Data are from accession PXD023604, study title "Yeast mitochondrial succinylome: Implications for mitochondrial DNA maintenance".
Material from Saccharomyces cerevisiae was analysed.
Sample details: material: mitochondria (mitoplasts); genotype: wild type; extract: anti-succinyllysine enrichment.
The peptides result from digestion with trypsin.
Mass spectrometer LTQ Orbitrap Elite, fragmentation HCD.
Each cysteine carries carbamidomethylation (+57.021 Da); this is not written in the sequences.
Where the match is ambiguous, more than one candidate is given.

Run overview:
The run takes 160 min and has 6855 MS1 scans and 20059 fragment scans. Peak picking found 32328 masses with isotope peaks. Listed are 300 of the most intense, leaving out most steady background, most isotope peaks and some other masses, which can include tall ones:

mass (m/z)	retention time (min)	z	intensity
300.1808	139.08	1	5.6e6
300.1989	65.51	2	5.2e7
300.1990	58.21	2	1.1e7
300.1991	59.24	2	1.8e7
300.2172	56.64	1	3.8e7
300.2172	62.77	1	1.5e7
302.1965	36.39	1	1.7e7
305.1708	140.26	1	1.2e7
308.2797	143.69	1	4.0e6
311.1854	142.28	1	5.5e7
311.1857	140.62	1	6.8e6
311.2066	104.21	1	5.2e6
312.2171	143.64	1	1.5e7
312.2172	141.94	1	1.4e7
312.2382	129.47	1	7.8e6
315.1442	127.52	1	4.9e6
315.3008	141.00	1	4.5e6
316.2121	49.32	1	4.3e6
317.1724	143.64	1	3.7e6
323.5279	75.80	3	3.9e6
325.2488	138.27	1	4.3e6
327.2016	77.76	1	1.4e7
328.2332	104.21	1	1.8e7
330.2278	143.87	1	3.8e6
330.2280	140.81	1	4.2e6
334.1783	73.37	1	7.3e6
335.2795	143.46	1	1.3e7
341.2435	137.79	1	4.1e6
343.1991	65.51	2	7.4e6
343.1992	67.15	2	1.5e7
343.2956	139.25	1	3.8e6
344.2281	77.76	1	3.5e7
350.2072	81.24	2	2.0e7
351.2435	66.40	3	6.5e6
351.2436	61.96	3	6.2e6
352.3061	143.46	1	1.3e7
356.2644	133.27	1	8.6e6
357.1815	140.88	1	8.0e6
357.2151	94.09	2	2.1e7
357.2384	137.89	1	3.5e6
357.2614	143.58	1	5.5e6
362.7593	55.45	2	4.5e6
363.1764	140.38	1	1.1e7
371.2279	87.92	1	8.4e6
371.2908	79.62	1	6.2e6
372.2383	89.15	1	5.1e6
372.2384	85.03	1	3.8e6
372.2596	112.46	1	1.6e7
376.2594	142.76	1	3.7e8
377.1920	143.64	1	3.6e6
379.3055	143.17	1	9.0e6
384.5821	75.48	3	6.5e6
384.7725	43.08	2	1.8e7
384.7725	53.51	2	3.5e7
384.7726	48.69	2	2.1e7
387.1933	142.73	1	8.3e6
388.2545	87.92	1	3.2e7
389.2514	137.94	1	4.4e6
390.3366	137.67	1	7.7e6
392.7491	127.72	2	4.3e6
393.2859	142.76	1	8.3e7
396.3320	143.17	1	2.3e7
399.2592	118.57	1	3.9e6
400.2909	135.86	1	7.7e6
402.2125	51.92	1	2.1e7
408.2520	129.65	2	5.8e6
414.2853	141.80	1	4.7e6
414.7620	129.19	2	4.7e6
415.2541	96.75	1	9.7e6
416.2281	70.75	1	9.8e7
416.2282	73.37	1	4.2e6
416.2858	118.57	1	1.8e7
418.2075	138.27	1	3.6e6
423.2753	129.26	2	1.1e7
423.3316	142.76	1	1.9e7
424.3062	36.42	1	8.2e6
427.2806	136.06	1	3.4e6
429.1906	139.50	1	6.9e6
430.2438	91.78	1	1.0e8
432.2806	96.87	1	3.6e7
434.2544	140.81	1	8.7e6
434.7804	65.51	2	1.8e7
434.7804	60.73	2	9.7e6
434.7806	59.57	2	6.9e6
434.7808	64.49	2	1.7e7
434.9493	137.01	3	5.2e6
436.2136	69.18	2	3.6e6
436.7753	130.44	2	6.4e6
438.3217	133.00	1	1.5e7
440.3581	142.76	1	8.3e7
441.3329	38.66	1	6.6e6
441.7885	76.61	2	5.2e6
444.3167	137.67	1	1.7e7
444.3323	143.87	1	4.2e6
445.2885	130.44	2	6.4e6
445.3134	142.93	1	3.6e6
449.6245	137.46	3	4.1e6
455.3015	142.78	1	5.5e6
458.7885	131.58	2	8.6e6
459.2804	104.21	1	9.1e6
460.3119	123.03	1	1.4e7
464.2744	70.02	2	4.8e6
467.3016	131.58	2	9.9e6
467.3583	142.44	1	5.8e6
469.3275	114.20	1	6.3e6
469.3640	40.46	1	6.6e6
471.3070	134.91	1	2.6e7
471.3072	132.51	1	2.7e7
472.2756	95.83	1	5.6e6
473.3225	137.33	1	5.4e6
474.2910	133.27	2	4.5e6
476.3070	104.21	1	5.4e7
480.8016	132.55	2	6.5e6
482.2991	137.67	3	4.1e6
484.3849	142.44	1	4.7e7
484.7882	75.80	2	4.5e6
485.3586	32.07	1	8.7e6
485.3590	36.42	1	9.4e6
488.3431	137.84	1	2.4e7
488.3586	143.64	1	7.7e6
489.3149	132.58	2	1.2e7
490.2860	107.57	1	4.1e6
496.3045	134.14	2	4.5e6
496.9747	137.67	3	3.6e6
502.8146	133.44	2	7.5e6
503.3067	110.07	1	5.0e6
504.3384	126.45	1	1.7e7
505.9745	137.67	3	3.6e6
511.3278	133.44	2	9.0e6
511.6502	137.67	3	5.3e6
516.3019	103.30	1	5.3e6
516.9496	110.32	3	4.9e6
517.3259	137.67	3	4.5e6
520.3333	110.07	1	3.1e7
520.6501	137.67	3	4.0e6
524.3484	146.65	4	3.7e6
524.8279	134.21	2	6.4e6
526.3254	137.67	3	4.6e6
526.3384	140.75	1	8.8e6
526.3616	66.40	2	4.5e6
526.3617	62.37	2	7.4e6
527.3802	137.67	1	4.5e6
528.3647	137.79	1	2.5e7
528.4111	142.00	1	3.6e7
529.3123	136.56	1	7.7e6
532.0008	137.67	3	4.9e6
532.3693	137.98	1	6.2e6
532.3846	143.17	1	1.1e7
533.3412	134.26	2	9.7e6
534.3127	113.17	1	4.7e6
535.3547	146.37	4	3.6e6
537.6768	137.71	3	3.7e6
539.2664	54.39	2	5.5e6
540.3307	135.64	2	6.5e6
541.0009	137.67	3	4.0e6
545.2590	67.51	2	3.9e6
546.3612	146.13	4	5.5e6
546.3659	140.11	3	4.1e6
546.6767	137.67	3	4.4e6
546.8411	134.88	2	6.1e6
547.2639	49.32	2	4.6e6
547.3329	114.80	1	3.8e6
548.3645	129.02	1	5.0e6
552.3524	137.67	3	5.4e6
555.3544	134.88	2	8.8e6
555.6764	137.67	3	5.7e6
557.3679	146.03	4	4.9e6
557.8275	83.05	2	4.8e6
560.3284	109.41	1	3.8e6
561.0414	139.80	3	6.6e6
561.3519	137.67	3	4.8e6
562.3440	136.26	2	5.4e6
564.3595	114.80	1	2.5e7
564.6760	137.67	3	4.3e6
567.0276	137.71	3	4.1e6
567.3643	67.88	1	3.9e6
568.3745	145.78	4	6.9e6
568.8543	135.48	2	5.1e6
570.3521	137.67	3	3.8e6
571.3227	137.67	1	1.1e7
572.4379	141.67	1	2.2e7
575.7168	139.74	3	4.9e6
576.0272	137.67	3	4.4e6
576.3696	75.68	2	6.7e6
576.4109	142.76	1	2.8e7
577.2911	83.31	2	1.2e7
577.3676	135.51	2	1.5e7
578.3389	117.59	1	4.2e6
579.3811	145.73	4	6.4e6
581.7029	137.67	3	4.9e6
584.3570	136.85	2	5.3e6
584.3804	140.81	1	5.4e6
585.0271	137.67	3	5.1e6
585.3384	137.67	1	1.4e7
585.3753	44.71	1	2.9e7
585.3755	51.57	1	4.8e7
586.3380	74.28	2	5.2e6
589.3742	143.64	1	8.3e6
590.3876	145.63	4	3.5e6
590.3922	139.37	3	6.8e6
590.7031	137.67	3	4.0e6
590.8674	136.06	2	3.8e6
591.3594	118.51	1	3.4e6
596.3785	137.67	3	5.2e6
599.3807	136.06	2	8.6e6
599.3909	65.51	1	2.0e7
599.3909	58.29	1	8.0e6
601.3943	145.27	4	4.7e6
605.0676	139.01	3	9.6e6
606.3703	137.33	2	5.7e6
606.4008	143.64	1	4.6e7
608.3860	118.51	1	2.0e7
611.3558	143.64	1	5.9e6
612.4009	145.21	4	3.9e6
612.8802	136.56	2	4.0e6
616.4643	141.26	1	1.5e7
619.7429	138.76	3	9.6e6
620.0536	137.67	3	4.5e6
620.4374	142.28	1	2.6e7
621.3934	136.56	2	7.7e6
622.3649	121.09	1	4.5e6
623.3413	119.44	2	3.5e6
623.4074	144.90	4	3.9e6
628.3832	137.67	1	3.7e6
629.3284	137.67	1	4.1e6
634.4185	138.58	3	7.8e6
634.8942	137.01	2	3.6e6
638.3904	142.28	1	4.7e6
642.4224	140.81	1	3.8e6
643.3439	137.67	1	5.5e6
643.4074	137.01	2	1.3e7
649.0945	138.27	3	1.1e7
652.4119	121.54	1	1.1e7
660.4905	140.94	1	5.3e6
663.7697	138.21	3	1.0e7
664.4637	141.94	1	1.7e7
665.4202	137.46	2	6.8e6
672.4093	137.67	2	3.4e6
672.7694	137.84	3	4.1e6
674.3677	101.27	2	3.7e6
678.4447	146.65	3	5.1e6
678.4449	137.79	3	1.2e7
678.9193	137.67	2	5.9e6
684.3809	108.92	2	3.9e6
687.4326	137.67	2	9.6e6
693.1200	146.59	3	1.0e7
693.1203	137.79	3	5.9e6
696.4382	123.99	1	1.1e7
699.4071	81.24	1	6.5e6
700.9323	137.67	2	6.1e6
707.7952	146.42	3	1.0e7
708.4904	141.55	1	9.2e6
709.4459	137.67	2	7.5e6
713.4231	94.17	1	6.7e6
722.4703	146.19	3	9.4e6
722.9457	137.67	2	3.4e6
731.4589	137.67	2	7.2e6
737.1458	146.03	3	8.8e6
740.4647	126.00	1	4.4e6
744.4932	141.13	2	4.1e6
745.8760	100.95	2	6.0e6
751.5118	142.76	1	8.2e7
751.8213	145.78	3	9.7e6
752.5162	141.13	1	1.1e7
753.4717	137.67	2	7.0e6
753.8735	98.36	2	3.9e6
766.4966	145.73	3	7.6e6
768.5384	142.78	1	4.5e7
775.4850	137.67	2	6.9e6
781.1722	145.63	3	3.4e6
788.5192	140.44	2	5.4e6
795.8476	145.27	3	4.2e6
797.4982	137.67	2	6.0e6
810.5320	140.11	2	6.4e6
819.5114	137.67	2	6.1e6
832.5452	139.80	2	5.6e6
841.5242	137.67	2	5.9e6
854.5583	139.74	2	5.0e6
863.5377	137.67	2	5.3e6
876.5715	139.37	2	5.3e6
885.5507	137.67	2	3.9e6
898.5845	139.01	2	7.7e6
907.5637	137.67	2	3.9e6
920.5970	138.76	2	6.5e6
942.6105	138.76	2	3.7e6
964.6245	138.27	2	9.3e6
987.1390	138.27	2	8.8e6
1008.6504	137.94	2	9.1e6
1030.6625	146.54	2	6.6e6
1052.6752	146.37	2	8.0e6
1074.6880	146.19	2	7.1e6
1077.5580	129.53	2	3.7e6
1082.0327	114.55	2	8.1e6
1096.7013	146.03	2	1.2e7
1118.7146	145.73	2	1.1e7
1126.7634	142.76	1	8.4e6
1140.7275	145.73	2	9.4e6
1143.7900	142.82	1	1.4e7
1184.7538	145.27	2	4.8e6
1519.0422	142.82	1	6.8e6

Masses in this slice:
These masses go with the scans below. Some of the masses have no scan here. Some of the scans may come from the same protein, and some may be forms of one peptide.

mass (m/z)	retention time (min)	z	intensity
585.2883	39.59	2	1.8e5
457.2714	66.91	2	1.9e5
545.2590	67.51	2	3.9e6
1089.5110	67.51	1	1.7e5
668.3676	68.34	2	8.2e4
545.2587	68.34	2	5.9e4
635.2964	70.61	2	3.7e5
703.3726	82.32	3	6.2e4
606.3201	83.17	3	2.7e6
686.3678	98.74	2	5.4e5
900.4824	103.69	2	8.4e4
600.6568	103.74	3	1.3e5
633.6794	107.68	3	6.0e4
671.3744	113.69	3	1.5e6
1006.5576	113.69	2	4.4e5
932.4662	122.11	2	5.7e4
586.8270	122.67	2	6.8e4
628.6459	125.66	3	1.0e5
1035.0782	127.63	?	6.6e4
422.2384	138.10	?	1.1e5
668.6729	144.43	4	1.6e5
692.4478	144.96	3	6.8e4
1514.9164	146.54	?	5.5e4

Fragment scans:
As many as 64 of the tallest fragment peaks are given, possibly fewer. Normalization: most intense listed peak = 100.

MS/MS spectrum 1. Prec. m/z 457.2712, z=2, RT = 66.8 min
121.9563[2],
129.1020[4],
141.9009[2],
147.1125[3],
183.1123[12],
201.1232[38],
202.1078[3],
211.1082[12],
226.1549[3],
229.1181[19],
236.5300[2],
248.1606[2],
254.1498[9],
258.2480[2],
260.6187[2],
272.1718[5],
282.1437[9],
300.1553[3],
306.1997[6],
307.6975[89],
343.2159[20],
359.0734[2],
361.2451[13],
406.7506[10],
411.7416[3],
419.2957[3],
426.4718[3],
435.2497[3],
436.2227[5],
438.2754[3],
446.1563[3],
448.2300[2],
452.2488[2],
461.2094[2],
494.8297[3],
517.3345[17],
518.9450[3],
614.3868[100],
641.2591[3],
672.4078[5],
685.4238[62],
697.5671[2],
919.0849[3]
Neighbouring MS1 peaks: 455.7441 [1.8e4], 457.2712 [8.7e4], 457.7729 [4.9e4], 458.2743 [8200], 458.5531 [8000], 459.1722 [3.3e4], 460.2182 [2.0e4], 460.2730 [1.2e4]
Suggested sequence: EVAPGVLTK (99%)
Source protein: Citrate synthase, mitochondrial (CIT1, P00890)
Labelled peaks:
y1	147.1125
y2	248.1606
y3	361.2451
y5	517.3345
y6	614.3868
y6²⁺	307.6975
y7	685.4238
y7²⁺	343.2159
b2	229.1181
b3	300.1553
y1-H2O	129.1020
b2-H2O	211.1082
b3-H2O	282.1437
b5-H2O	436.2227
a2	201.1232
internal-PGV	254.1498

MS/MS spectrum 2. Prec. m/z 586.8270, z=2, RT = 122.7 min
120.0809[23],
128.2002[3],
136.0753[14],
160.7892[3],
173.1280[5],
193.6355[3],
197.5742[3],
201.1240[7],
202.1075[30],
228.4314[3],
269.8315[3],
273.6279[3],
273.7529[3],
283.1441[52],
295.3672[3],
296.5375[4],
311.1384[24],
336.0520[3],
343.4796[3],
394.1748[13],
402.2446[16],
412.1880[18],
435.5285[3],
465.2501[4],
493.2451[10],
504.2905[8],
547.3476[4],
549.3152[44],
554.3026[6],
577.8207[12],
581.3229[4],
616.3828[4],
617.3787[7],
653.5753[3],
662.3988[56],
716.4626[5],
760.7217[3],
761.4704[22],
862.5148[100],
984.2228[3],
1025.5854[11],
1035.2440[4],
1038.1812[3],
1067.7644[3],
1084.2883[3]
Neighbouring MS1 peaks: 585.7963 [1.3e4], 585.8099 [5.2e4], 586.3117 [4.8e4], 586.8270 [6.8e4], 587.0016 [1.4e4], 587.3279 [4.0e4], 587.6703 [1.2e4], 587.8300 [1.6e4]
Suggested sequence: FYTVLFGVAR (99%)
Source protein: Citrate synthase, mitochondrial (CIT1, P00890)
Labelled peaks:
y4	402.2446
y5	549.3152
y6	662.3988
y7	761.4704
y8	862.5148
y9	1025.5854
b2	311.1384
b3	412.1880
y9-H2O²⁺	504.2905
b3-H2O	394.1748
b4-H2O	493.2451
a2	283.1441
precursor-H2O²⁺	577.8207
internal-TV-CO	173.1280
internal-TV	201.1240
imm(F)	120.0809
imm(Y)	136.0753

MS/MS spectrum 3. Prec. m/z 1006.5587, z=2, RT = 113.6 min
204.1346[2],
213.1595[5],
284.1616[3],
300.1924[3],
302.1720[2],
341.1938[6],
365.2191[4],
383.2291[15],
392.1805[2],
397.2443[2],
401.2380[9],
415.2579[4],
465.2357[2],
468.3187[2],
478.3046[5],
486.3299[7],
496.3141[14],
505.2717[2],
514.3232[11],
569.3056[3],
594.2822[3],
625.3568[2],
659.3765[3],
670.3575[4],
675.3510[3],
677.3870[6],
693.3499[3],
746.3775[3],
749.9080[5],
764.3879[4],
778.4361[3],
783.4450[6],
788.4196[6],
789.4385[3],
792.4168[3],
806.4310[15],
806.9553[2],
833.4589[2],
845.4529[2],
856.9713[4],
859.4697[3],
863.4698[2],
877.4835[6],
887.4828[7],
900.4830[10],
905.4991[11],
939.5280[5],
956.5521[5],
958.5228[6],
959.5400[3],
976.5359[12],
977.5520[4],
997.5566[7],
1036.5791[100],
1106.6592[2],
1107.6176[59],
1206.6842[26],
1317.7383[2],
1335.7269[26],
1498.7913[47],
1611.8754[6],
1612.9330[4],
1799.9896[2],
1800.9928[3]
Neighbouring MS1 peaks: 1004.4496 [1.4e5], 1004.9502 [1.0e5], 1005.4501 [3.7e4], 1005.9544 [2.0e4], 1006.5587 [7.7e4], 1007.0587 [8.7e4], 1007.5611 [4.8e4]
Suggested sequence: LVSTIYEVAPGVLTK[+100.0160]HGK (99%)
Source protein: Citrate synthase, mitochondrial (CIT1, P00890)
Labelled peaks:
y2	204.1346
y3	341.1938
y4	569.3056
y5	670.3575
y8	939.5280
y9	1036.5791
y10	1107.6176
y11	1206.6842
y12	1335.7269
y13	1498.7913
y14	1611.8754
y15²⁺	856.9713
y16²⁺	900.4830
b2	213.1595
b3	300.1924
b4	401.2380
b5	514.3232
b6	677.3870
b7	806.4310
b8	905.4991
b9	976.5359
b4-H2O	383.2291
b5-H2O	496.3141
b6-H2O	659.3765
b7-H2O	788.4196
b8-H2O	887.4828
b9-H2O	958.5228
a5	486.3299
a7	778.4361
precursor-H2O²⁺	997.5566
internal-STI-H2O	284.1616
internal-STI	302.1720
internal-YEV	392.1805
internal-STIY	465.2357

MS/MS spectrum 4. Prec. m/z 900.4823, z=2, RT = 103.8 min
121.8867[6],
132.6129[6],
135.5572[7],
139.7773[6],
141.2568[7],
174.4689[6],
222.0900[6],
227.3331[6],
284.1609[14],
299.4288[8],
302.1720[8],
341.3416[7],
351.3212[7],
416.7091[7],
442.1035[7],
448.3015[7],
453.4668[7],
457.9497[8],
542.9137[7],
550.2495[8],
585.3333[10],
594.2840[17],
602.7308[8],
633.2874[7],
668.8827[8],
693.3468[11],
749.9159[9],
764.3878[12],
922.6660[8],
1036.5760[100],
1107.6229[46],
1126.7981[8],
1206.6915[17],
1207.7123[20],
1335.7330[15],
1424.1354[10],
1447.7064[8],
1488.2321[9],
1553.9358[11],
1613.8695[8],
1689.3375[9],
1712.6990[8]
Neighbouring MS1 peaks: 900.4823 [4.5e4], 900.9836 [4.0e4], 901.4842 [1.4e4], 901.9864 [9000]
Suggested sequence: STIYEVAPGVLTK[+100.0160]HGK (25%); or STIYEVAPGVLTKHGK[+100.0160] (10%)
The doubt is over which residue is modified.
Source protein: Citrate synthase, mitochondrial (CIT1, P00890), if the peptide is right
Labelled peaks (best match):
y9	1036.5760
y10	1107.6229
y11	1206.6915
y12	1335.7330
b3	302.1720
b5	594.2840
b6	693.3468
b7	764.3878
b3-H2O	284.1609

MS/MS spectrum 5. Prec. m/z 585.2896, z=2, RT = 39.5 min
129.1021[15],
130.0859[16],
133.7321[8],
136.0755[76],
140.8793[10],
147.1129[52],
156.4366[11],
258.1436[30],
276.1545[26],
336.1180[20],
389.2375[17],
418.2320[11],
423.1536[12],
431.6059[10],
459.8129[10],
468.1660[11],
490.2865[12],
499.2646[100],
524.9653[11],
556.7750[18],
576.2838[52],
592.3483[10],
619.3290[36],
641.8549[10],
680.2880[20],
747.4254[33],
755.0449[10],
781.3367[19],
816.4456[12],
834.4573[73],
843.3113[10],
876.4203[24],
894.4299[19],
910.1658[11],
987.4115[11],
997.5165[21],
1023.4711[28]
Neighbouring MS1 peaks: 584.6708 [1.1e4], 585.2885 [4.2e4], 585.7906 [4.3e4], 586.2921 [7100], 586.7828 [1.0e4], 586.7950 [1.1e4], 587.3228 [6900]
Suggested sequence: GDYSKETIEK (99%)
Source protein: Citrate synthase, mitochondrial (CIT1, P00890)
Labelled peaks:
y1	147.1129
y2	276.1545
y3	389.2375
y4	490.2865
y5	619.3290
y6	747.4254
y7	834.4573
y8	997.5165
y8²⁺	499.2646
y9²⁺	556.7750
b3	336.1180
b4	423.1536
b6	680.2880
b7	781.3367
b8	894.4299
b9	1023.4711
y1-H2O	129.1021
y1-NH3	130.0859
y2-H2O	258.1436
y7-H2O	816.4456
b8-H2O	876.4203
precursor-H2O²⁺	576.2838
imm(Y)	136.0755

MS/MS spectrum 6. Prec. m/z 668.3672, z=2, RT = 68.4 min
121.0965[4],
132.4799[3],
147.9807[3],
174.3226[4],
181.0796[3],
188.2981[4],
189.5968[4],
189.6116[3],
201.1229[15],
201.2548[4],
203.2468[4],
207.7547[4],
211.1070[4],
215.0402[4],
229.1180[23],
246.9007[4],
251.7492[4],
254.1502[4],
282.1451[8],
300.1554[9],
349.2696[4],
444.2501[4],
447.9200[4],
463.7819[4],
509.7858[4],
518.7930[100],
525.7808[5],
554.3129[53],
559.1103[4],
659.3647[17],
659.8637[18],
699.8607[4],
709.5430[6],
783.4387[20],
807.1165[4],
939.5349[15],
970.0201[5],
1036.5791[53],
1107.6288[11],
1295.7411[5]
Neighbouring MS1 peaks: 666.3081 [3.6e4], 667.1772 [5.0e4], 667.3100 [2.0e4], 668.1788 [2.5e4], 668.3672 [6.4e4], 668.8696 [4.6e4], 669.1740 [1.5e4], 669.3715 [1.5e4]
Suggested sequence: EVAPGVLTKHGK[+100.0160] (35%)
Source protein: Citrate synthase, mitochondrial (CIT1, P00890), if the peptide is right
Labelled peaks:
y6	783.4387
y8	939.5349
y9	1036.5791
y9²⁺	518.7930
y10	1107.6288
y10²⁺	554.3129
b2	229.1180
b3	300.1554
y9-H2O²⁺	509.7858
b2-H2O	211.1070
b3-H2O	282.1451
a2	201.1229
precursor-H2O²⁺	659.3647
internal-PGV	254.1502
precursor-H2O²⁺ M+1	659.8637

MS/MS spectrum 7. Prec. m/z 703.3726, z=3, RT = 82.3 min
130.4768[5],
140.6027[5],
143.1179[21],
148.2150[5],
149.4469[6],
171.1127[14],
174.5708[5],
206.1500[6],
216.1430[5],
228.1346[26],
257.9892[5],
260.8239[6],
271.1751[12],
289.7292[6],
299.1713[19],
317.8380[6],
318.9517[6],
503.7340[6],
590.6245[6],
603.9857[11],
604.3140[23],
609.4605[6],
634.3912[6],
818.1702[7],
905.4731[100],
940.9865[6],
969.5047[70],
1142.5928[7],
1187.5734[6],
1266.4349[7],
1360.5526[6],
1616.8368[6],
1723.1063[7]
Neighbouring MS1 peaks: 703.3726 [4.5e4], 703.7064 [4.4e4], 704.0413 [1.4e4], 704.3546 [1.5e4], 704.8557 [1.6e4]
Suggested sequence: AVGAPIERPKSFSTEK[+100.0160]YK (30%); or AVGAPIERPK[+100.0160]SFSTEKYK (20%); or AVGAPIERPKSFSTEKYK[+100.0160] (5%)
The doubt is over which residue is modified.
Source protein: Citrate synthase, mitochondrial (CIT1, P00890), if the peptide is right
Labelled peaks (best match):
y14²⁺	905.4731
y15²⁺	940.9865
y16²⁺	969.5047
b2	171.1127
b3	228.1346
b4	299.1713
a2	143.1179
a4	271.1751

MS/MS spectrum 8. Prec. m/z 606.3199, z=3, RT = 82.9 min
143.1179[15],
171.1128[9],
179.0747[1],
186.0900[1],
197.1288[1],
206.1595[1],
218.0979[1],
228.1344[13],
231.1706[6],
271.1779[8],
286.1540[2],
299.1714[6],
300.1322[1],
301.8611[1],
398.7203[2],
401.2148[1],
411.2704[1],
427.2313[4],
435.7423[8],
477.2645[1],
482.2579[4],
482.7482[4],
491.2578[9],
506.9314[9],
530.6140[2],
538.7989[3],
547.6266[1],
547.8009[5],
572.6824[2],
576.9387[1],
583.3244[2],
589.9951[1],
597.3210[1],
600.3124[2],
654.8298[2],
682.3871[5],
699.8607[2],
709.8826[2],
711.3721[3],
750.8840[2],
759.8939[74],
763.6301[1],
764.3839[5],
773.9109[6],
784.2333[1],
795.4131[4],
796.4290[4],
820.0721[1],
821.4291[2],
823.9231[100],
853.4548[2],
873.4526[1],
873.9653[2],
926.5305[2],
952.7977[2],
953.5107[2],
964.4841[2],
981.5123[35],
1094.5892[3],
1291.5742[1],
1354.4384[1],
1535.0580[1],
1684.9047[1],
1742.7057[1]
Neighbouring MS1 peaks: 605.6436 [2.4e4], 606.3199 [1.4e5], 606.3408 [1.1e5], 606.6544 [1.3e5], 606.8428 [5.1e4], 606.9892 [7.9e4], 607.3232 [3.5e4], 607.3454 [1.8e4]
Suggested sequence: AVGAPIERPKSFSTEK[+100.0160] (80%); or AVGAPIERPK[+100.0160]SFSTEK (10%)
The doubt is over which residue is modified.
Source protein: Citrate synthase, mitochondrial (CIT1, P00890)
Labelled peaks (best match):
y10²⁺	654.8298
y11²⁺	711.3721
y12²⁺	759.8939
y13²⁺	795.4131
y13³⁺	530.6140
y14²⁺	823.9231
y15²⁺	873.4526
b2	171.1128
b3	228.1344
b4	299.1714
y12-H2O²⁺	750.8840
a2	143.1179
a4	271.1779
precursor-H2O³⁺	600.3124

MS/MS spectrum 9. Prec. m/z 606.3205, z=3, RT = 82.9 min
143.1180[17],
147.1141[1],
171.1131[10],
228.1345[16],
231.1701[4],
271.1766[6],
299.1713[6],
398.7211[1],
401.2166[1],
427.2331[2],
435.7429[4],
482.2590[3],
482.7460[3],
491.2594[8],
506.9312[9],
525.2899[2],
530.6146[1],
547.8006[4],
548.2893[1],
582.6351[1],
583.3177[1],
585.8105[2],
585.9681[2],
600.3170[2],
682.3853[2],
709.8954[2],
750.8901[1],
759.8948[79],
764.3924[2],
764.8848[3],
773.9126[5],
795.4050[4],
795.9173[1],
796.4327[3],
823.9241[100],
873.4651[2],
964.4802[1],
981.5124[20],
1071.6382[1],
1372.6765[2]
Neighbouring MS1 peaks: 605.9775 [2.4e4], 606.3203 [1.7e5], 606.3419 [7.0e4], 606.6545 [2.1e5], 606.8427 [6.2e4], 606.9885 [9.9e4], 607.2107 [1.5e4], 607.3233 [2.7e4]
Suggested sequence: AVGAPIERPK[+100.0160]SFSTEK (65%); or AVGAPIERPKSFSTEK[+100.0160] (25%)
The doubt is over which residue is modified.
Source protein: Citrate synthase, mitochondrial (CIT1, P00890)
Labelled peaks (best match):
y1	147.1141
y12²⁺	759.8948
y13³⁺	530.6146
y14²⁺	823.9241
y15²⁺	873.4651
b2	171.1131
b3	228.1345
b4	299.1713
y12-H2O²⁺	750.8901
a2	143.1180
a4	271.1766
precursor-H2O³⁺	600.3170

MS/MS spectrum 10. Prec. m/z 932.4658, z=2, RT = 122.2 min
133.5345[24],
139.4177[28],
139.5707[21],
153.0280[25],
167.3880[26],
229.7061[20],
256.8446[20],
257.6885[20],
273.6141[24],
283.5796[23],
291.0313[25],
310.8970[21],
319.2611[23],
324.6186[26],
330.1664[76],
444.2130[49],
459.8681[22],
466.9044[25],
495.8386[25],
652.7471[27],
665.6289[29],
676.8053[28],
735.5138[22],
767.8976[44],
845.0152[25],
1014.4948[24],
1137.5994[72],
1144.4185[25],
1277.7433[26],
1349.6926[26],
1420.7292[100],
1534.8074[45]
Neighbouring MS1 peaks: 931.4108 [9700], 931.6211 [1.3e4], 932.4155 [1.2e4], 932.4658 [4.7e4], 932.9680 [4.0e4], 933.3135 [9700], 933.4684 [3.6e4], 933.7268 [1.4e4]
Suggested sequence: TK[+100.0160]NPWPNVDSHSGVLL (40%)
Source protein: Citrate synthase, mitochondrial (CIT1, P00890), if the peptide is right
Labelled peaks:
y11	1137.5994
y13	1420.7292
y14	1534.8074
y14²⁺	767.8976
b2	330.1664
b3	444.2130

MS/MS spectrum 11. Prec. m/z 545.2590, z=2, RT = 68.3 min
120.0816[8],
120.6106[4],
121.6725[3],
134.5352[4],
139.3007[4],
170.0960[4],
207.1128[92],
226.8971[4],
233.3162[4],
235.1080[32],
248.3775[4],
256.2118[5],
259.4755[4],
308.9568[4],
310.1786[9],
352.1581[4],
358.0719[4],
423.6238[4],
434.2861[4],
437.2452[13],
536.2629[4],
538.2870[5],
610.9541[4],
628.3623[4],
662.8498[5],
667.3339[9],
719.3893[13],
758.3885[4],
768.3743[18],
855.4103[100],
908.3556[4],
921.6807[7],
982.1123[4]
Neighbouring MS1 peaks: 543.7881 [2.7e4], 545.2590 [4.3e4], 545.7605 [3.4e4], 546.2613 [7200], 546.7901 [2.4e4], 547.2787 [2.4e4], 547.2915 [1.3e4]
Suggested sequence: SFSTEK[+100.0160]YK (95%); or SFSTEKYK[+100.0160] (5%)
The doubt is over which residue is modified.
Source protein: Citrate synthase, mitochondrial (CIT1, P00890)
Labelled peaks (best match):
y2	310.1786
y3	538.2870
y4	667.3339
y5	768.3743
y6	855.4103
b2	235.1080
a2	207.1128
precursor-H2O²⁺	536.2629
imm(F)	120.0816

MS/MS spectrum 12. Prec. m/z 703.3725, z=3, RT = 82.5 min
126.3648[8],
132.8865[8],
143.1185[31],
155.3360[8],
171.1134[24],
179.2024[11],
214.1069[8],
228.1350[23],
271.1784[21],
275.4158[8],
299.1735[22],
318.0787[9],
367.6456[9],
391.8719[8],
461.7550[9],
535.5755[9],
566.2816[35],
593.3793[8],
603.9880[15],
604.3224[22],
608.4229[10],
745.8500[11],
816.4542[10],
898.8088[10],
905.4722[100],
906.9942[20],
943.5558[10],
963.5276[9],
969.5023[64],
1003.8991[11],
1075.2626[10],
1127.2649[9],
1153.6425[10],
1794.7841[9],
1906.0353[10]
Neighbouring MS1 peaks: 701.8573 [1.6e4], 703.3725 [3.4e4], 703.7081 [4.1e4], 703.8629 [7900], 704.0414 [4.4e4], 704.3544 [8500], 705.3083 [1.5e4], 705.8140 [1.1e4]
Suggested sequence: AVGAPIERPKSFSTEK[+100.0160]YK (30%); or AVGAPIERPK[+100.0160]SFSTEKYK (20%); or AVGAPIERPKSFSTEKYK[+100.0160] (5%)
The doubt is over which residue is modified.
Source protein: Citrate synthase, mitochondrial (CIT1, P00890), if the peptide is right
Labelled peaks (best match):
y14²⁺	905.4722
y16²⁺	969.5023
b2	171.1134
b3	228.1350
b4	299.1735
a2	143.1185
a4	271.1784

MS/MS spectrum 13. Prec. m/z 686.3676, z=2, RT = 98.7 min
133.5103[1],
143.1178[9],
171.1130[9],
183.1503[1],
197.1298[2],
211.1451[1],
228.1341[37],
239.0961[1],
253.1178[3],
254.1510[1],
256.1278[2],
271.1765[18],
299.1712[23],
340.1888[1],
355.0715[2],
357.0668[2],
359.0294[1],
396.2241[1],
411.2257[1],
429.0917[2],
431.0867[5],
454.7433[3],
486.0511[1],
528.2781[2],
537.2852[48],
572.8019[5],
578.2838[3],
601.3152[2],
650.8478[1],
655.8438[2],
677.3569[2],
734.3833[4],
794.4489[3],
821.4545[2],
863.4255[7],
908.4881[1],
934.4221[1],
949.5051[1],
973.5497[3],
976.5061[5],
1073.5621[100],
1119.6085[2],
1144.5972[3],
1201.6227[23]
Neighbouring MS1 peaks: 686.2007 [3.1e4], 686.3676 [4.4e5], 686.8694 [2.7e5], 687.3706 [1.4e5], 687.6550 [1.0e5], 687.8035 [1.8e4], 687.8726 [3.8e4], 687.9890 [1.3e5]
Suggested sequence: AVGAPIERPK[+100.0160]SF (90%)
Source protein: Citrate synthase, mitochondrial (CIT1, P00890)
Labelled peaks:
y2	253.1178
y4	578.2838
y5	734.3833
y6	863.4255
y7	976.5061
y8	1073.5621
y8²⁺	537.2852
y9	1144.5972
y9²⁺	572.8019
y10	1201.6227
y10²⁺	601.3152
y11²⁺	650.8478
b2	171.1130
b3	228.1341
b4	299.1712
b5	396.2241
b8	794.4489
b10	1119.6085
y8-H2O²⁺	528.2781
a2	143.1178
a4	271.1765
precursor-H2O²⁺	677.3569
internal-PI-CO	183.1503
internal-PI	211.1451
internal-PIE	340.1888
internal-APIE	411.2257
internal-PIERPK[+100.0160]	821.4545

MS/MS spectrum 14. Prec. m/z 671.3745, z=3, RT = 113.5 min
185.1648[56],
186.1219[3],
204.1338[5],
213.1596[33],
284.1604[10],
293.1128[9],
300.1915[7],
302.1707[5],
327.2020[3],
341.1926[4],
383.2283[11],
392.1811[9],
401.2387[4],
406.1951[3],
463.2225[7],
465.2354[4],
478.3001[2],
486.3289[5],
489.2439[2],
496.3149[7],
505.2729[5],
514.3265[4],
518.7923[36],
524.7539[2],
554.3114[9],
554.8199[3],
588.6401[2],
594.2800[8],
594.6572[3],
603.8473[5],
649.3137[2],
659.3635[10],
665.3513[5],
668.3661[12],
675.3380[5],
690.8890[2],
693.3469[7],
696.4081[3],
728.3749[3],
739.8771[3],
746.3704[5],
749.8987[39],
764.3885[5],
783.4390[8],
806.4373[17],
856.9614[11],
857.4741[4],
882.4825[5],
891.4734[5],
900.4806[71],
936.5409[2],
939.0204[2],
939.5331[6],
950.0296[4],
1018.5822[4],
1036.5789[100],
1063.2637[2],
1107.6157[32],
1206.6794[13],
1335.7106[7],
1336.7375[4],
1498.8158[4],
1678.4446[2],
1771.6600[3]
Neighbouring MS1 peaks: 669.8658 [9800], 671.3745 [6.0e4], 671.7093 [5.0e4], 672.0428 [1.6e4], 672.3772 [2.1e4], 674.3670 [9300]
The same neutral mass as scan 3, at another charge and at about the same time. Shared peaks include that scan's y3, y8, y9, y10, y11, y12, y15²⁺ and y16²⁺.
Suggested sequence: LVSTIYEVAPGVLTK[+100.0160]HGK (99%)
Source protein: Citrate synthase, mitochondrial (CIT1, P00890)
Labelled peaks:
y2	204.1338
y3	341.1926
y6	783.4390
y8	939.5331
y9	1036.5789
y9²⁺	518.7923
y10	1107.6157
y10²⁺	554.3114
y11	1206.6794
y11²⁺	603.8473
y12	1335.7106
y12²⁺	668.3661
y13²⁺	749.8987
y15²⁺	856.9614
y16²⁺	900.4806
b2	213.1596
b3	300.1915
b4	401.2387
b5	514.3265
b7	806.4373
y2-H2O	186.1219
y16-H2O²⁺	891.4734
b4-H2O	383.2283
b5-H2O	496.3149
a2	185.1648
a5	486.3289
internal-STI-H2O	284.1604
internal-YE	293.1128
internal-STI	302.1707
internal-YEV	392.1811
internal-IYE	406.1951
internal-YEVA	463.2225
internal-STIY	465.2354

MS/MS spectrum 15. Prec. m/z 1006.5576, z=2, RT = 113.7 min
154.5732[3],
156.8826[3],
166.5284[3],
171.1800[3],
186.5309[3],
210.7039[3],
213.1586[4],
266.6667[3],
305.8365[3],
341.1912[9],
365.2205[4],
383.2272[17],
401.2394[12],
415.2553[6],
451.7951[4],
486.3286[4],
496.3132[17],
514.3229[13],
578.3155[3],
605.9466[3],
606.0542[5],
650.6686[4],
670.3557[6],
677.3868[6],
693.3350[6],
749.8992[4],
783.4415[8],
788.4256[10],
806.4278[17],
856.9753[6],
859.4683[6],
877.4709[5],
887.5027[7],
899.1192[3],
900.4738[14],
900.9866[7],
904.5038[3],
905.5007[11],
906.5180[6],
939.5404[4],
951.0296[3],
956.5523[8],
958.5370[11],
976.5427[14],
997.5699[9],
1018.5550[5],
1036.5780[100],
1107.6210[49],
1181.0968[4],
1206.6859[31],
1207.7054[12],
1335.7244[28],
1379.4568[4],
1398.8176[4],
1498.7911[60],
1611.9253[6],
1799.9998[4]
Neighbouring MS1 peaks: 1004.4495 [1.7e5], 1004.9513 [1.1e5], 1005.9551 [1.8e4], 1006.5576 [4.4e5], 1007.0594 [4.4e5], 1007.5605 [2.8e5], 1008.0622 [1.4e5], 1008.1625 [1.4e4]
The same neutral mass as scan 14, in a different charge state and at about the same time. The peaks in common include scan 14's y8, y9, y10, y11, y12, y13²⁺, y15²⁺ and y16²⁺.
Suggested sequence: LVSTIYEVAPGVLTK[+100.0160]HGK (99%)
Source protein: Citrate synthase, mitochondrial (CIT1, P00890)
Labelled peaks:
y3	341.1912
y5	670.3557
y6	783.4415
y8	939.5404
y9	1036.5780
y10	1107.6210
y11	1206.6859
y12	1335.7244
y13	1498.7911
y13²⁺	749.8992
y15²⁺	856.9753
y16²⁺	900.4738
b2	213.1586
b4	401.2394
b5	514.3229
b6	677.3868
b7	806.4278
b8	905.5007
b9	976.5427
y9-H2O	1018.5550
b4-H2O	383.2272
b5-H2O	496.3132
b7-H2O	788.4256
b8-H2O	887.5027
b9-H2O	958.5370
a5	486.3286
precursor-H2O²⁺	997.5699

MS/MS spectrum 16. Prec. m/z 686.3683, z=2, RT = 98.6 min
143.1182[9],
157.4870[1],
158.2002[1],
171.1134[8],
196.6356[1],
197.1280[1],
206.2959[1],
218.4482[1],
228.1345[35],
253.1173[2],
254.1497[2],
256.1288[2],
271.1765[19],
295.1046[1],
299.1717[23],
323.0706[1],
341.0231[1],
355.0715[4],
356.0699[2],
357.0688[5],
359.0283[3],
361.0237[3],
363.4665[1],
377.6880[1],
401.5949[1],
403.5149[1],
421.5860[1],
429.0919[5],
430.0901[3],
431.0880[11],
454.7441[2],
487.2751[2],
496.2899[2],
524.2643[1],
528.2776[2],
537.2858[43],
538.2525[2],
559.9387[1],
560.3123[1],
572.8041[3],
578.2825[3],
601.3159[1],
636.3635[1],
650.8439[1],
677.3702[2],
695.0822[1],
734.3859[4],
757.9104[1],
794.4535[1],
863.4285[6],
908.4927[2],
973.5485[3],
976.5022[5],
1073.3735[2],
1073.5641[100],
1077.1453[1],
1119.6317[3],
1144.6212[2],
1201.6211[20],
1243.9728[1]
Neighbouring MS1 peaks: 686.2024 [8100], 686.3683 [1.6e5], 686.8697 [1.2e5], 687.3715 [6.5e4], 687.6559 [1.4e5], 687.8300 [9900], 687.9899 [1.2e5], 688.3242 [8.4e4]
Same precursor as scan 13 and at about the same time. The peaks in common include scan 13's y6, y7, y8, y8²⁺, y9²⁺, y10, y10²⁺ and y11²⁺.
Suggested sequence: AVGAPIERPK[+100.0160]SF (90%)
Source protein: Citrate synthase, mitochondrial (CIT1, P00890)
Labelled peaks:
y2	253.1173
y4	578.2825
y5	734.3859
y6	863.4285
y7	976.5022
y8	1073.5641
y8²⁺	537.2858
y9²⁺	572.8041
y10	1201.6211
y10²⁺	601.3159
y11²⁺	650.8439
b2	171.1134
b3	228.1345
b4	299.1717
b8	794.4535
b10²⁺	560.3123
y8-H2O²⁺	528.2776
a2	143.1182
a4	271.1765
internal-PIER	496.2899

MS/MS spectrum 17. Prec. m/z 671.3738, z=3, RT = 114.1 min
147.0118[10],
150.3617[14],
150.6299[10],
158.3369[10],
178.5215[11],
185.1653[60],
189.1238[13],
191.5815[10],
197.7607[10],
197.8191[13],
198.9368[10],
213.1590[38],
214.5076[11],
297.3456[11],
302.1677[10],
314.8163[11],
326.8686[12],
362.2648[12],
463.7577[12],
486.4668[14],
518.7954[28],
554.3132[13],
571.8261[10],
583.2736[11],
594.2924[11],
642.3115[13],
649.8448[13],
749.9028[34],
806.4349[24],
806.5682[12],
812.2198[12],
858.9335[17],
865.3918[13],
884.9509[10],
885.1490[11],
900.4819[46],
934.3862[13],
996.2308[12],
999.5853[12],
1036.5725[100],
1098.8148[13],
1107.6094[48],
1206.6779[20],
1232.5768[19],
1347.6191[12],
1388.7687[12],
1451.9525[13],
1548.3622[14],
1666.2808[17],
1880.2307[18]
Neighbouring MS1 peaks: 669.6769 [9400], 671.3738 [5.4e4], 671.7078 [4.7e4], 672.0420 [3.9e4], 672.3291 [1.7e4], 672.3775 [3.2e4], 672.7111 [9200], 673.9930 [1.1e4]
Same neutral mass as scan 15, at another charge and at about the same time. A modification may sit on another residue here, which would move the fragments between the two sites. The peaks in common include scan 15's b2, b7, y9, y10, y11, y13²⁺ and y16²⁺.
Suggested sequence: LVSTIYEVAPGVLTKHGK[+100.0160] (60%); or LVSTIYEVAPGVLTK[+100.0160]HGK (30%)
The doubt is over which residue is modified.
Source protein: Citrate synthase, mitochondrial (CIT1, P00890)
Labelled peaks (best match):
y9	1036.5725
y9²⁺	518.7954
y10	1107.6094
y10²⁺	554.3132
y11	1206.6779
y13²⁺	749.9028
y16²⁺	900.4819
b2	213.1590
b7	806.4349
a2	185.1653

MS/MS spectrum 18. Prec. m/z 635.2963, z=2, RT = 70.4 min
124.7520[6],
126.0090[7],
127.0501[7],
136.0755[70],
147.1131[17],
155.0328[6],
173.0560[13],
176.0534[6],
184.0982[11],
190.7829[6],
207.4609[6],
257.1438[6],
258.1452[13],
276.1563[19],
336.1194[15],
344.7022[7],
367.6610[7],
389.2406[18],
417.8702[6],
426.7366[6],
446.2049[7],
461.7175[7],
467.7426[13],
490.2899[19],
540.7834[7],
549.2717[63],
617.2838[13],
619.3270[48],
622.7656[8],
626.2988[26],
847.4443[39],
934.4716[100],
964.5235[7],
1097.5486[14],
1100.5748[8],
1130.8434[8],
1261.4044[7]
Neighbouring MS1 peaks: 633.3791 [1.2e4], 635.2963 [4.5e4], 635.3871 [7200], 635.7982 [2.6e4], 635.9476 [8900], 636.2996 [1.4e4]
Compared with scan 5, the neutral mass is about 100.01 Da heavier. Shared peaks include that scan's b3, y1, y2, y3, y4 and y5. Shifted by that mass, divided by the ion's charge: scan 5's y6 to 847.4443, y7 to 934.4716, y8 to 1097.5486, y8²⁺ to 549.2717.
Suggested sequence: GDYSK[+100.0160]ETIEK (99%)
Source protein: Citrate synthase, mitochondrial (CIT1, P00890)
Labelled peaks:
y1	147.1131
y2	276.1563
y3	389.2406
y4	490.2899
y5	619.3270
y6	847.4443
y7	934.4716
y7²⁺	467.7426
y8	1097.5486
y8²⁺	549.2717
b2	173.0560
b3	336.1194
y2-H2O	258.1452
precursor-H2O²⁺	626.2988
imm(Y)	136.0755

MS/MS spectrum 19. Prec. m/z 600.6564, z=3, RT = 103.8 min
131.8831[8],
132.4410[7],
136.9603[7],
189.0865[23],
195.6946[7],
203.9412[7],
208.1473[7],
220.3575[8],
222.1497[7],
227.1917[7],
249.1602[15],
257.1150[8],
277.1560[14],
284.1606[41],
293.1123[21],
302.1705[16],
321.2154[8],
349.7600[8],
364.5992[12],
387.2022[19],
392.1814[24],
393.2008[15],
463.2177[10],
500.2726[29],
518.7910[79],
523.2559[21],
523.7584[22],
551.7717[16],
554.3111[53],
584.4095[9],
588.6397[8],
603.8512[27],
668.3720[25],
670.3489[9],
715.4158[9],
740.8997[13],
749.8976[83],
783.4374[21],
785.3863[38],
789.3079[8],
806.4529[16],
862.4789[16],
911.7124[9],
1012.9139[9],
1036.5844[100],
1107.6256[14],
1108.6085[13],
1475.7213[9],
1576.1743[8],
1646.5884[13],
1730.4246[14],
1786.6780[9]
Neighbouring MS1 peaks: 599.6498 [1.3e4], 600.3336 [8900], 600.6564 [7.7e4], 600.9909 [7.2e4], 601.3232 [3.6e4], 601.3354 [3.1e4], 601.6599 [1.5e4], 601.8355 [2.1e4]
Relative to scan 15, the neutral mass is about 212.15 Da lighter. Recurring here: scan 15's y5, y6, y9, y10 and y13²⁺. Shifted by that mass: scan 15's b4 to 189.0865 (b2 here), b5 to 302.1705 (b3 here).
Suggested sequence: STIYEVAPGVLTKHGK[+100.0160] (75%); or STIYEVAPGVLTK[+100.0160]HGK (15%)
The doubt is over which residue is modified.
Source protein: Citrate synthase, mitochondrial (CIT1, P00890)
Labelled peaks (best match):
y5	670.3489
y6	783.4374
y9	1036.5844
y9²⁺	518.7910
y10	1107.6256
y10²⁺	554.3111
y11²⁺	603.8512
y12²⁺	668.3720
y13²⁺	749.8976
y14²⁺	806.4529
b2	189.0865
b3	302.1705
y13-H2O²⁺	740.8997
b3-H2O	284.1606
internal-IY-CO	249.1602
internal-IY	277.1560
internal-YE	293.1123
internal-YEV	392.1814
internal-YEVA	463.2177

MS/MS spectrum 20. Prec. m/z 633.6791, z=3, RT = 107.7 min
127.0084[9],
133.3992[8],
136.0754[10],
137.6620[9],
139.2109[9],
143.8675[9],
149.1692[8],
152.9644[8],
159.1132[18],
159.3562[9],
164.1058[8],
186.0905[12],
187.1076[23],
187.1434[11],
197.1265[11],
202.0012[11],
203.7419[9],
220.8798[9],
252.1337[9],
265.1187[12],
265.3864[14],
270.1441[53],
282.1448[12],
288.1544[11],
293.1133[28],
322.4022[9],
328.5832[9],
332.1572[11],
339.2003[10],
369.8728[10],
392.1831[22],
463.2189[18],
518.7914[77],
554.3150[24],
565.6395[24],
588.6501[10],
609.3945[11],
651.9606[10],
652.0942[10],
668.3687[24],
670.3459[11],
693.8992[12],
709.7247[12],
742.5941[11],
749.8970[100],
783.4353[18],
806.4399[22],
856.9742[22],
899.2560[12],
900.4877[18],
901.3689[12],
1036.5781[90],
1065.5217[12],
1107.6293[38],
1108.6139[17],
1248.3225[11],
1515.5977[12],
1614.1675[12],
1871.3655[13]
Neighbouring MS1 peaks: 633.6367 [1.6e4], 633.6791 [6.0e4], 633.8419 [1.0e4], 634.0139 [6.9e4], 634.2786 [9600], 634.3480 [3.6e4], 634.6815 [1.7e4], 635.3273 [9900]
Against scan 15, this peptide measures about 113.09 Da lighter. The peaks in common include scan 15's y5, y6, y9, y10, y13²⁺, y15²⁺ and y16²⁺. Shifted by that mass: scan 15's b4 to 288.1544 (b3 here).
Suggested sequence: VSTIYEVAPGVLTKHGK[+100.0160] (75%); or VSTIYEVAPGVLTK[+100.0160]HGK (15%)
The doubt is over which residue is modified.
Source protein: Citrate synthase, mitochondrial (CIT1, P00890)
Labelled peaks (best match):
y5	670.3459
y6	783.4353
y9	1036.5781
y9²⁺	518.7914
y10	1107.6293
y10²⁺	554.3150
y12²⁺	668.3687
y13²⁺	749.8970
y14²⁺	806.4399
y15²⁺	856.9742
y16²⁺	900.4877
b2	187.1076
b3	288.1544
b3-H2O	270.1441
a2	159.1132
internal-YE-CO	265.1187
internal-YE	293.1133
internal-YEV	392.1831
internal-YEVA	463.2189
imm(Y)	136.0754

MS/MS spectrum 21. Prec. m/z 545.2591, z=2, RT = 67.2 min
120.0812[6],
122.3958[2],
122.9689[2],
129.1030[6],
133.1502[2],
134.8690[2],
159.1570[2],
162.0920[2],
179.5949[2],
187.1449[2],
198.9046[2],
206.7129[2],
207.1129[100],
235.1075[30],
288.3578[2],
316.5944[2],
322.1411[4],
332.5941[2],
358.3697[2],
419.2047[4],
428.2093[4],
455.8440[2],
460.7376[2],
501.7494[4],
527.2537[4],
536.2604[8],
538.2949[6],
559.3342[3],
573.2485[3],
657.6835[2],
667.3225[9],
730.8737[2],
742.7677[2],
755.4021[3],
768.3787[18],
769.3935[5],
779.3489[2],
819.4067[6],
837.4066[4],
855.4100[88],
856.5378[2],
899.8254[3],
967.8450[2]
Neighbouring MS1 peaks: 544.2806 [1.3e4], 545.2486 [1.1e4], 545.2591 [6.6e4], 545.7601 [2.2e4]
The same precursor as scan 11. Recurring here: that scan's b2, y3, y4, y5 and y6.
Suggested sequence: SFSTEK[+100.0160]YK (85%); or SFSTEKYK[+100.0160] (15%)
The doubt is over which residue is modified.
Source protein: Citrate synthase, mitochondrial (CIT1, P00890)
Labelled peaks (best match):
y3	538.2949
y4	667.3225
y5	768.3787
y6	855.4100
y6²⁺	428.2093
y7²⁺	501.7494
b2	235.1075
b3	322.1411
y1-H2O	129.1030
y6-H2O	837.4066
y6-H2O²⁺	419.2047
a2	207.1129
precursor-H2O²⁺	536.2604
imm(F)	120.0812

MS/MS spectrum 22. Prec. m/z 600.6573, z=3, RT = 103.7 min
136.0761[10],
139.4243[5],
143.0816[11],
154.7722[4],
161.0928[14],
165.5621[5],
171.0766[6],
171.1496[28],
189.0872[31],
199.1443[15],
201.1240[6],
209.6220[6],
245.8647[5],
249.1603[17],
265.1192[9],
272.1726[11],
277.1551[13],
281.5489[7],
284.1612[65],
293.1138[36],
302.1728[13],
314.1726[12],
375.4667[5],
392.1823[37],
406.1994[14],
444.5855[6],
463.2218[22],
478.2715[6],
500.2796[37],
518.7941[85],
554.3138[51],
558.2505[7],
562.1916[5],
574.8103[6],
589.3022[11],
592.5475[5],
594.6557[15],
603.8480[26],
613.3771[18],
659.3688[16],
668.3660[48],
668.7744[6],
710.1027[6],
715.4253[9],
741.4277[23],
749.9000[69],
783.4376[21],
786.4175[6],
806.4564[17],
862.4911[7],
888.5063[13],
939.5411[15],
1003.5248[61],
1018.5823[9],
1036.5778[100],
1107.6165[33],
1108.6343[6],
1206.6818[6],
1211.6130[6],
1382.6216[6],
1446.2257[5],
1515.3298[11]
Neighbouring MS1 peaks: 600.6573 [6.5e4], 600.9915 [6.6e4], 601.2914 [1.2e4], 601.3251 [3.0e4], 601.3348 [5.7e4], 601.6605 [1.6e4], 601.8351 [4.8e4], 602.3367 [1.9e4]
Compared with scan 15, this peptide measures about 212.15 Da lighter. Recurring here: that scan's y6, y9, y10, y11 and y13²⁺. Moved by the same mass: that scan's b4 to 189.0872 (b2 here), b5 to 302.1728 (b3 here).
Suggested sequence: STIYEVAPGVLTKHGK[+100.0160] (55%); or STIYEVAPGVLTK[+100.0160]HGK (35%)
The doubt is over which residue is modified.
Source protein: Citrate synthase, mitochondrial (CIT1, P00890)
Labelled peaks (best match):
y6	783.4376
y9	1036.5778
y9²⁺	518.7941
y10	1107.6165
y10²⁺	554.3138
y11	1206.6818
y11²⁺	603.8480
y12²⁺	668.3660
y13²⁺	749.9000
b2	189.0872
b3	302.1728
y9-H2O	1018.5823
y12-H2O²⁺	659.3688
b2-H2O	171.0766
b3-H2O	284.1612
a2	161.0928
precursor-H2O³⁺	594.6557
internal-IY-CO	249.1603
internal-YE-CO	265.1192
internal-IY	277.1551
internal-YE	293.1138
internal-YEV	392.1823
internal-IYE	406.1994
internal-YEVA	463.2218
imm(Y)	136.0761

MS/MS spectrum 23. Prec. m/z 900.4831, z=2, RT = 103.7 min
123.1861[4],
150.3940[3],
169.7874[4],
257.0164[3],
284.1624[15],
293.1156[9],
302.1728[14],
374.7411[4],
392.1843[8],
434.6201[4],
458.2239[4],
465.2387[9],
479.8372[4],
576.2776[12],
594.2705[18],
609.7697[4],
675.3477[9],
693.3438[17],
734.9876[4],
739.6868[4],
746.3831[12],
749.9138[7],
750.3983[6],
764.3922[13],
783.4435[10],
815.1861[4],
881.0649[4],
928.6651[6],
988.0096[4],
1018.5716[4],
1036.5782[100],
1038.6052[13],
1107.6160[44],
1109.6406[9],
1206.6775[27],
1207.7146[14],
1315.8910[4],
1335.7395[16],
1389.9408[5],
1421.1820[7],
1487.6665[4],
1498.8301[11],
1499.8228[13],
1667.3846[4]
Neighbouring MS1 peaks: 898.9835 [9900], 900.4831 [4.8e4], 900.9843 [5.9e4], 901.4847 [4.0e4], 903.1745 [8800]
Suggested sequence: STIYEVAPGVLTK[+100.0160]HGK (35%)
Source protein: Citrate synthase, mitochondrial (CIT1, P00890), if the peptide is right
Labelled peaks:
y6	783.4435
y9	1036.5782
y10	1107.6160
y11	1206.6775
y12	1335.7395
b3	302.1728
b4	465.2387
b5	594.2705
b6	693.3438
b7	764.3922
y9-H2O	1018.5716
b3-H2O	284.1624
b5-H2O	576.2776
b6-H2O	675.3477
b7-H2O	746.3831
internal-YE	293.1156
internal-YEV	392.1843

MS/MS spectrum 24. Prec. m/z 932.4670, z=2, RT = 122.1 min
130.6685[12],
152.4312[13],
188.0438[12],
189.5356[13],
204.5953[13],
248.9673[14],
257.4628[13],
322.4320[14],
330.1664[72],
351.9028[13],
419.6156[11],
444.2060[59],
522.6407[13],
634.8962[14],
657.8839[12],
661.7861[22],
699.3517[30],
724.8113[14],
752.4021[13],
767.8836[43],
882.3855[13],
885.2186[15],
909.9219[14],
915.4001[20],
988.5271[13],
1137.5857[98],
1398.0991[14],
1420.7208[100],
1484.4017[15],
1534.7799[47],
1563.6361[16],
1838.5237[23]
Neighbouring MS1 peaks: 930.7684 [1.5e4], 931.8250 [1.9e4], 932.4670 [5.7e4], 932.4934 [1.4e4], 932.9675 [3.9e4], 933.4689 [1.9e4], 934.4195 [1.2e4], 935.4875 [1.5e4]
Suggested sequence: TK[+100.0160]NPWPNVDSHSGVLL (40%)
Source protein: Citrate synthase, mitochondrial (CIT1, P00890), if the peptide is right
Labelled peaks:
y11	1137.5857
y13	1420.7208
y14	1534.7799
y14²⁺	767.8836
b2	330.1664
b3	444.2060

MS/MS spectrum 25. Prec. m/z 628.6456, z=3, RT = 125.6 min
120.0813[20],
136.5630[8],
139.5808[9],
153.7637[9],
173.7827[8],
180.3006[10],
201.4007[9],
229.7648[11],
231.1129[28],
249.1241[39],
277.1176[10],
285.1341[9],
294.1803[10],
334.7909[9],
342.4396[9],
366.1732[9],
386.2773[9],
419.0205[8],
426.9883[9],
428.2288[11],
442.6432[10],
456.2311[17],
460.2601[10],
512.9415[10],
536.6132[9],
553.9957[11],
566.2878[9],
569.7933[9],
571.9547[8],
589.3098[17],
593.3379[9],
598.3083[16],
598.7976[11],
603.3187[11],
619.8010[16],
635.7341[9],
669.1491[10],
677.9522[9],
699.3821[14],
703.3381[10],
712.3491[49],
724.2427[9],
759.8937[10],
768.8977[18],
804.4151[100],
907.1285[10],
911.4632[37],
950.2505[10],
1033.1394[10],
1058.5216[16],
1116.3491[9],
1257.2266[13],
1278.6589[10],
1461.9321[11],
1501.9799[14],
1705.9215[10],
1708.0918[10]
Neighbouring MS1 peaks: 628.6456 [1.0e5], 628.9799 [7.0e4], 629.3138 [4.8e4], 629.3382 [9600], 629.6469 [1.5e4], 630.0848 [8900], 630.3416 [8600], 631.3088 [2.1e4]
Suggested sequence: EFALK[+100.0160]HFPDYELFK (99%)
Source protein: Citrate synthase, mitochondrial (CIT1, P00890)
Labelled peaks:
y2	294.1803
y5	699.3821
y7	911.4632
y7²⁺	456.2311
y8	1058.5216
y10²⁺	712.3491
y11²⁺	768.8977
y12²⁺	804.4151
y12³⁺	536.6132
b2	277.1176
y10-H2O²⁺	703.3381
y11-H2O²⁺	759.8937
a2	249.1241
internal-HF	285.1341
imm(F)	120.0813

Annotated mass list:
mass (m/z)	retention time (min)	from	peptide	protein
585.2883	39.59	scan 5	GDYSKETIEK	CIT1
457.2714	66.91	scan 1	EVAPGVLTK	CIT1
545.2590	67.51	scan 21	SFSTEK[+100.0160]YK (site uncertain)	CIT1
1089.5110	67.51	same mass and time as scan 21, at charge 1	SFSTEK[+100.0160]YK (site uncertain)	CIT1
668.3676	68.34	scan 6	EVAPGVLTKHGK[+100.0160] (only a guess)	CIT1, if the peptide is right
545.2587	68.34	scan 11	SFSTEK[+100.0160]YK (site uncertain)	CIT1
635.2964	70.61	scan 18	GDYSK[+100.0160]ETIEK	CIT1
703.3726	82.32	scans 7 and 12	AVGAPIERPKSFSTEK[+100.0160]YK (only a guess)	CIT1, if the peptide is right
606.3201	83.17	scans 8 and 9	AVGAPIERPKSFSTEK[+100.0160] (site uncertain)	CIT1
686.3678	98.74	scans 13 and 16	AVGAPIERPK[+100.0160]SF	CIT1
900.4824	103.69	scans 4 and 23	STIYEVAPGVLTK[+100.0160]HGK (only a guess)	CIT1, if the peptide is right
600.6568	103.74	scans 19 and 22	STIYEVAPGVLTKHGK[+100.0160] (site uncertain)	CIT1
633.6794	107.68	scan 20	VSTIYEVAPGVLTKHGK[+100.0160] (site uncertain)	CIT1
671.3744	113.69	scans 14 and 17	LVSTIYEVAPGVLTK[+100.0160]HGK	CIT1
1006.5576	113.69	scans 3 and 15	LVSTIYEVAPGVLTK[+100.0160]HGK	CIT1
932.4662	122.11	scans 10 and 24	TK[+100.0160]NPWPNVDSHSGVLL (only a guess)	CIT1, if the peptide is right
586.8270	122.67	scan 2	FYTVLFGVAR	CIT1
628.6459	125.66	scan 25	EFALK[+100.0160]HFPDYELFK	CIT1
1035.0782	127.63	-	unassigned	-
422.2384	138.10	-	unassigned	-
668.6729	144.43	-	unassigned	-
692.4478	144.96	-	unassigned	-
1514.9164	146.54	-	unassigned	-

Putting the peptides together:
- Scans 1, 2, 3, 5, 8, 9, 11, 13, 14, 15, 16, 17, 18, 19, 20, 21, 22 and 25: 10 peptides of Citrate synthase, mitochondrial (CIT1, P00890). These scans cover residues 332-341, 373-404, 430-439 and 452-469 of its 479 residues. Scans 4, 6, 7, 10, 12, 23 and 24 may belong here too.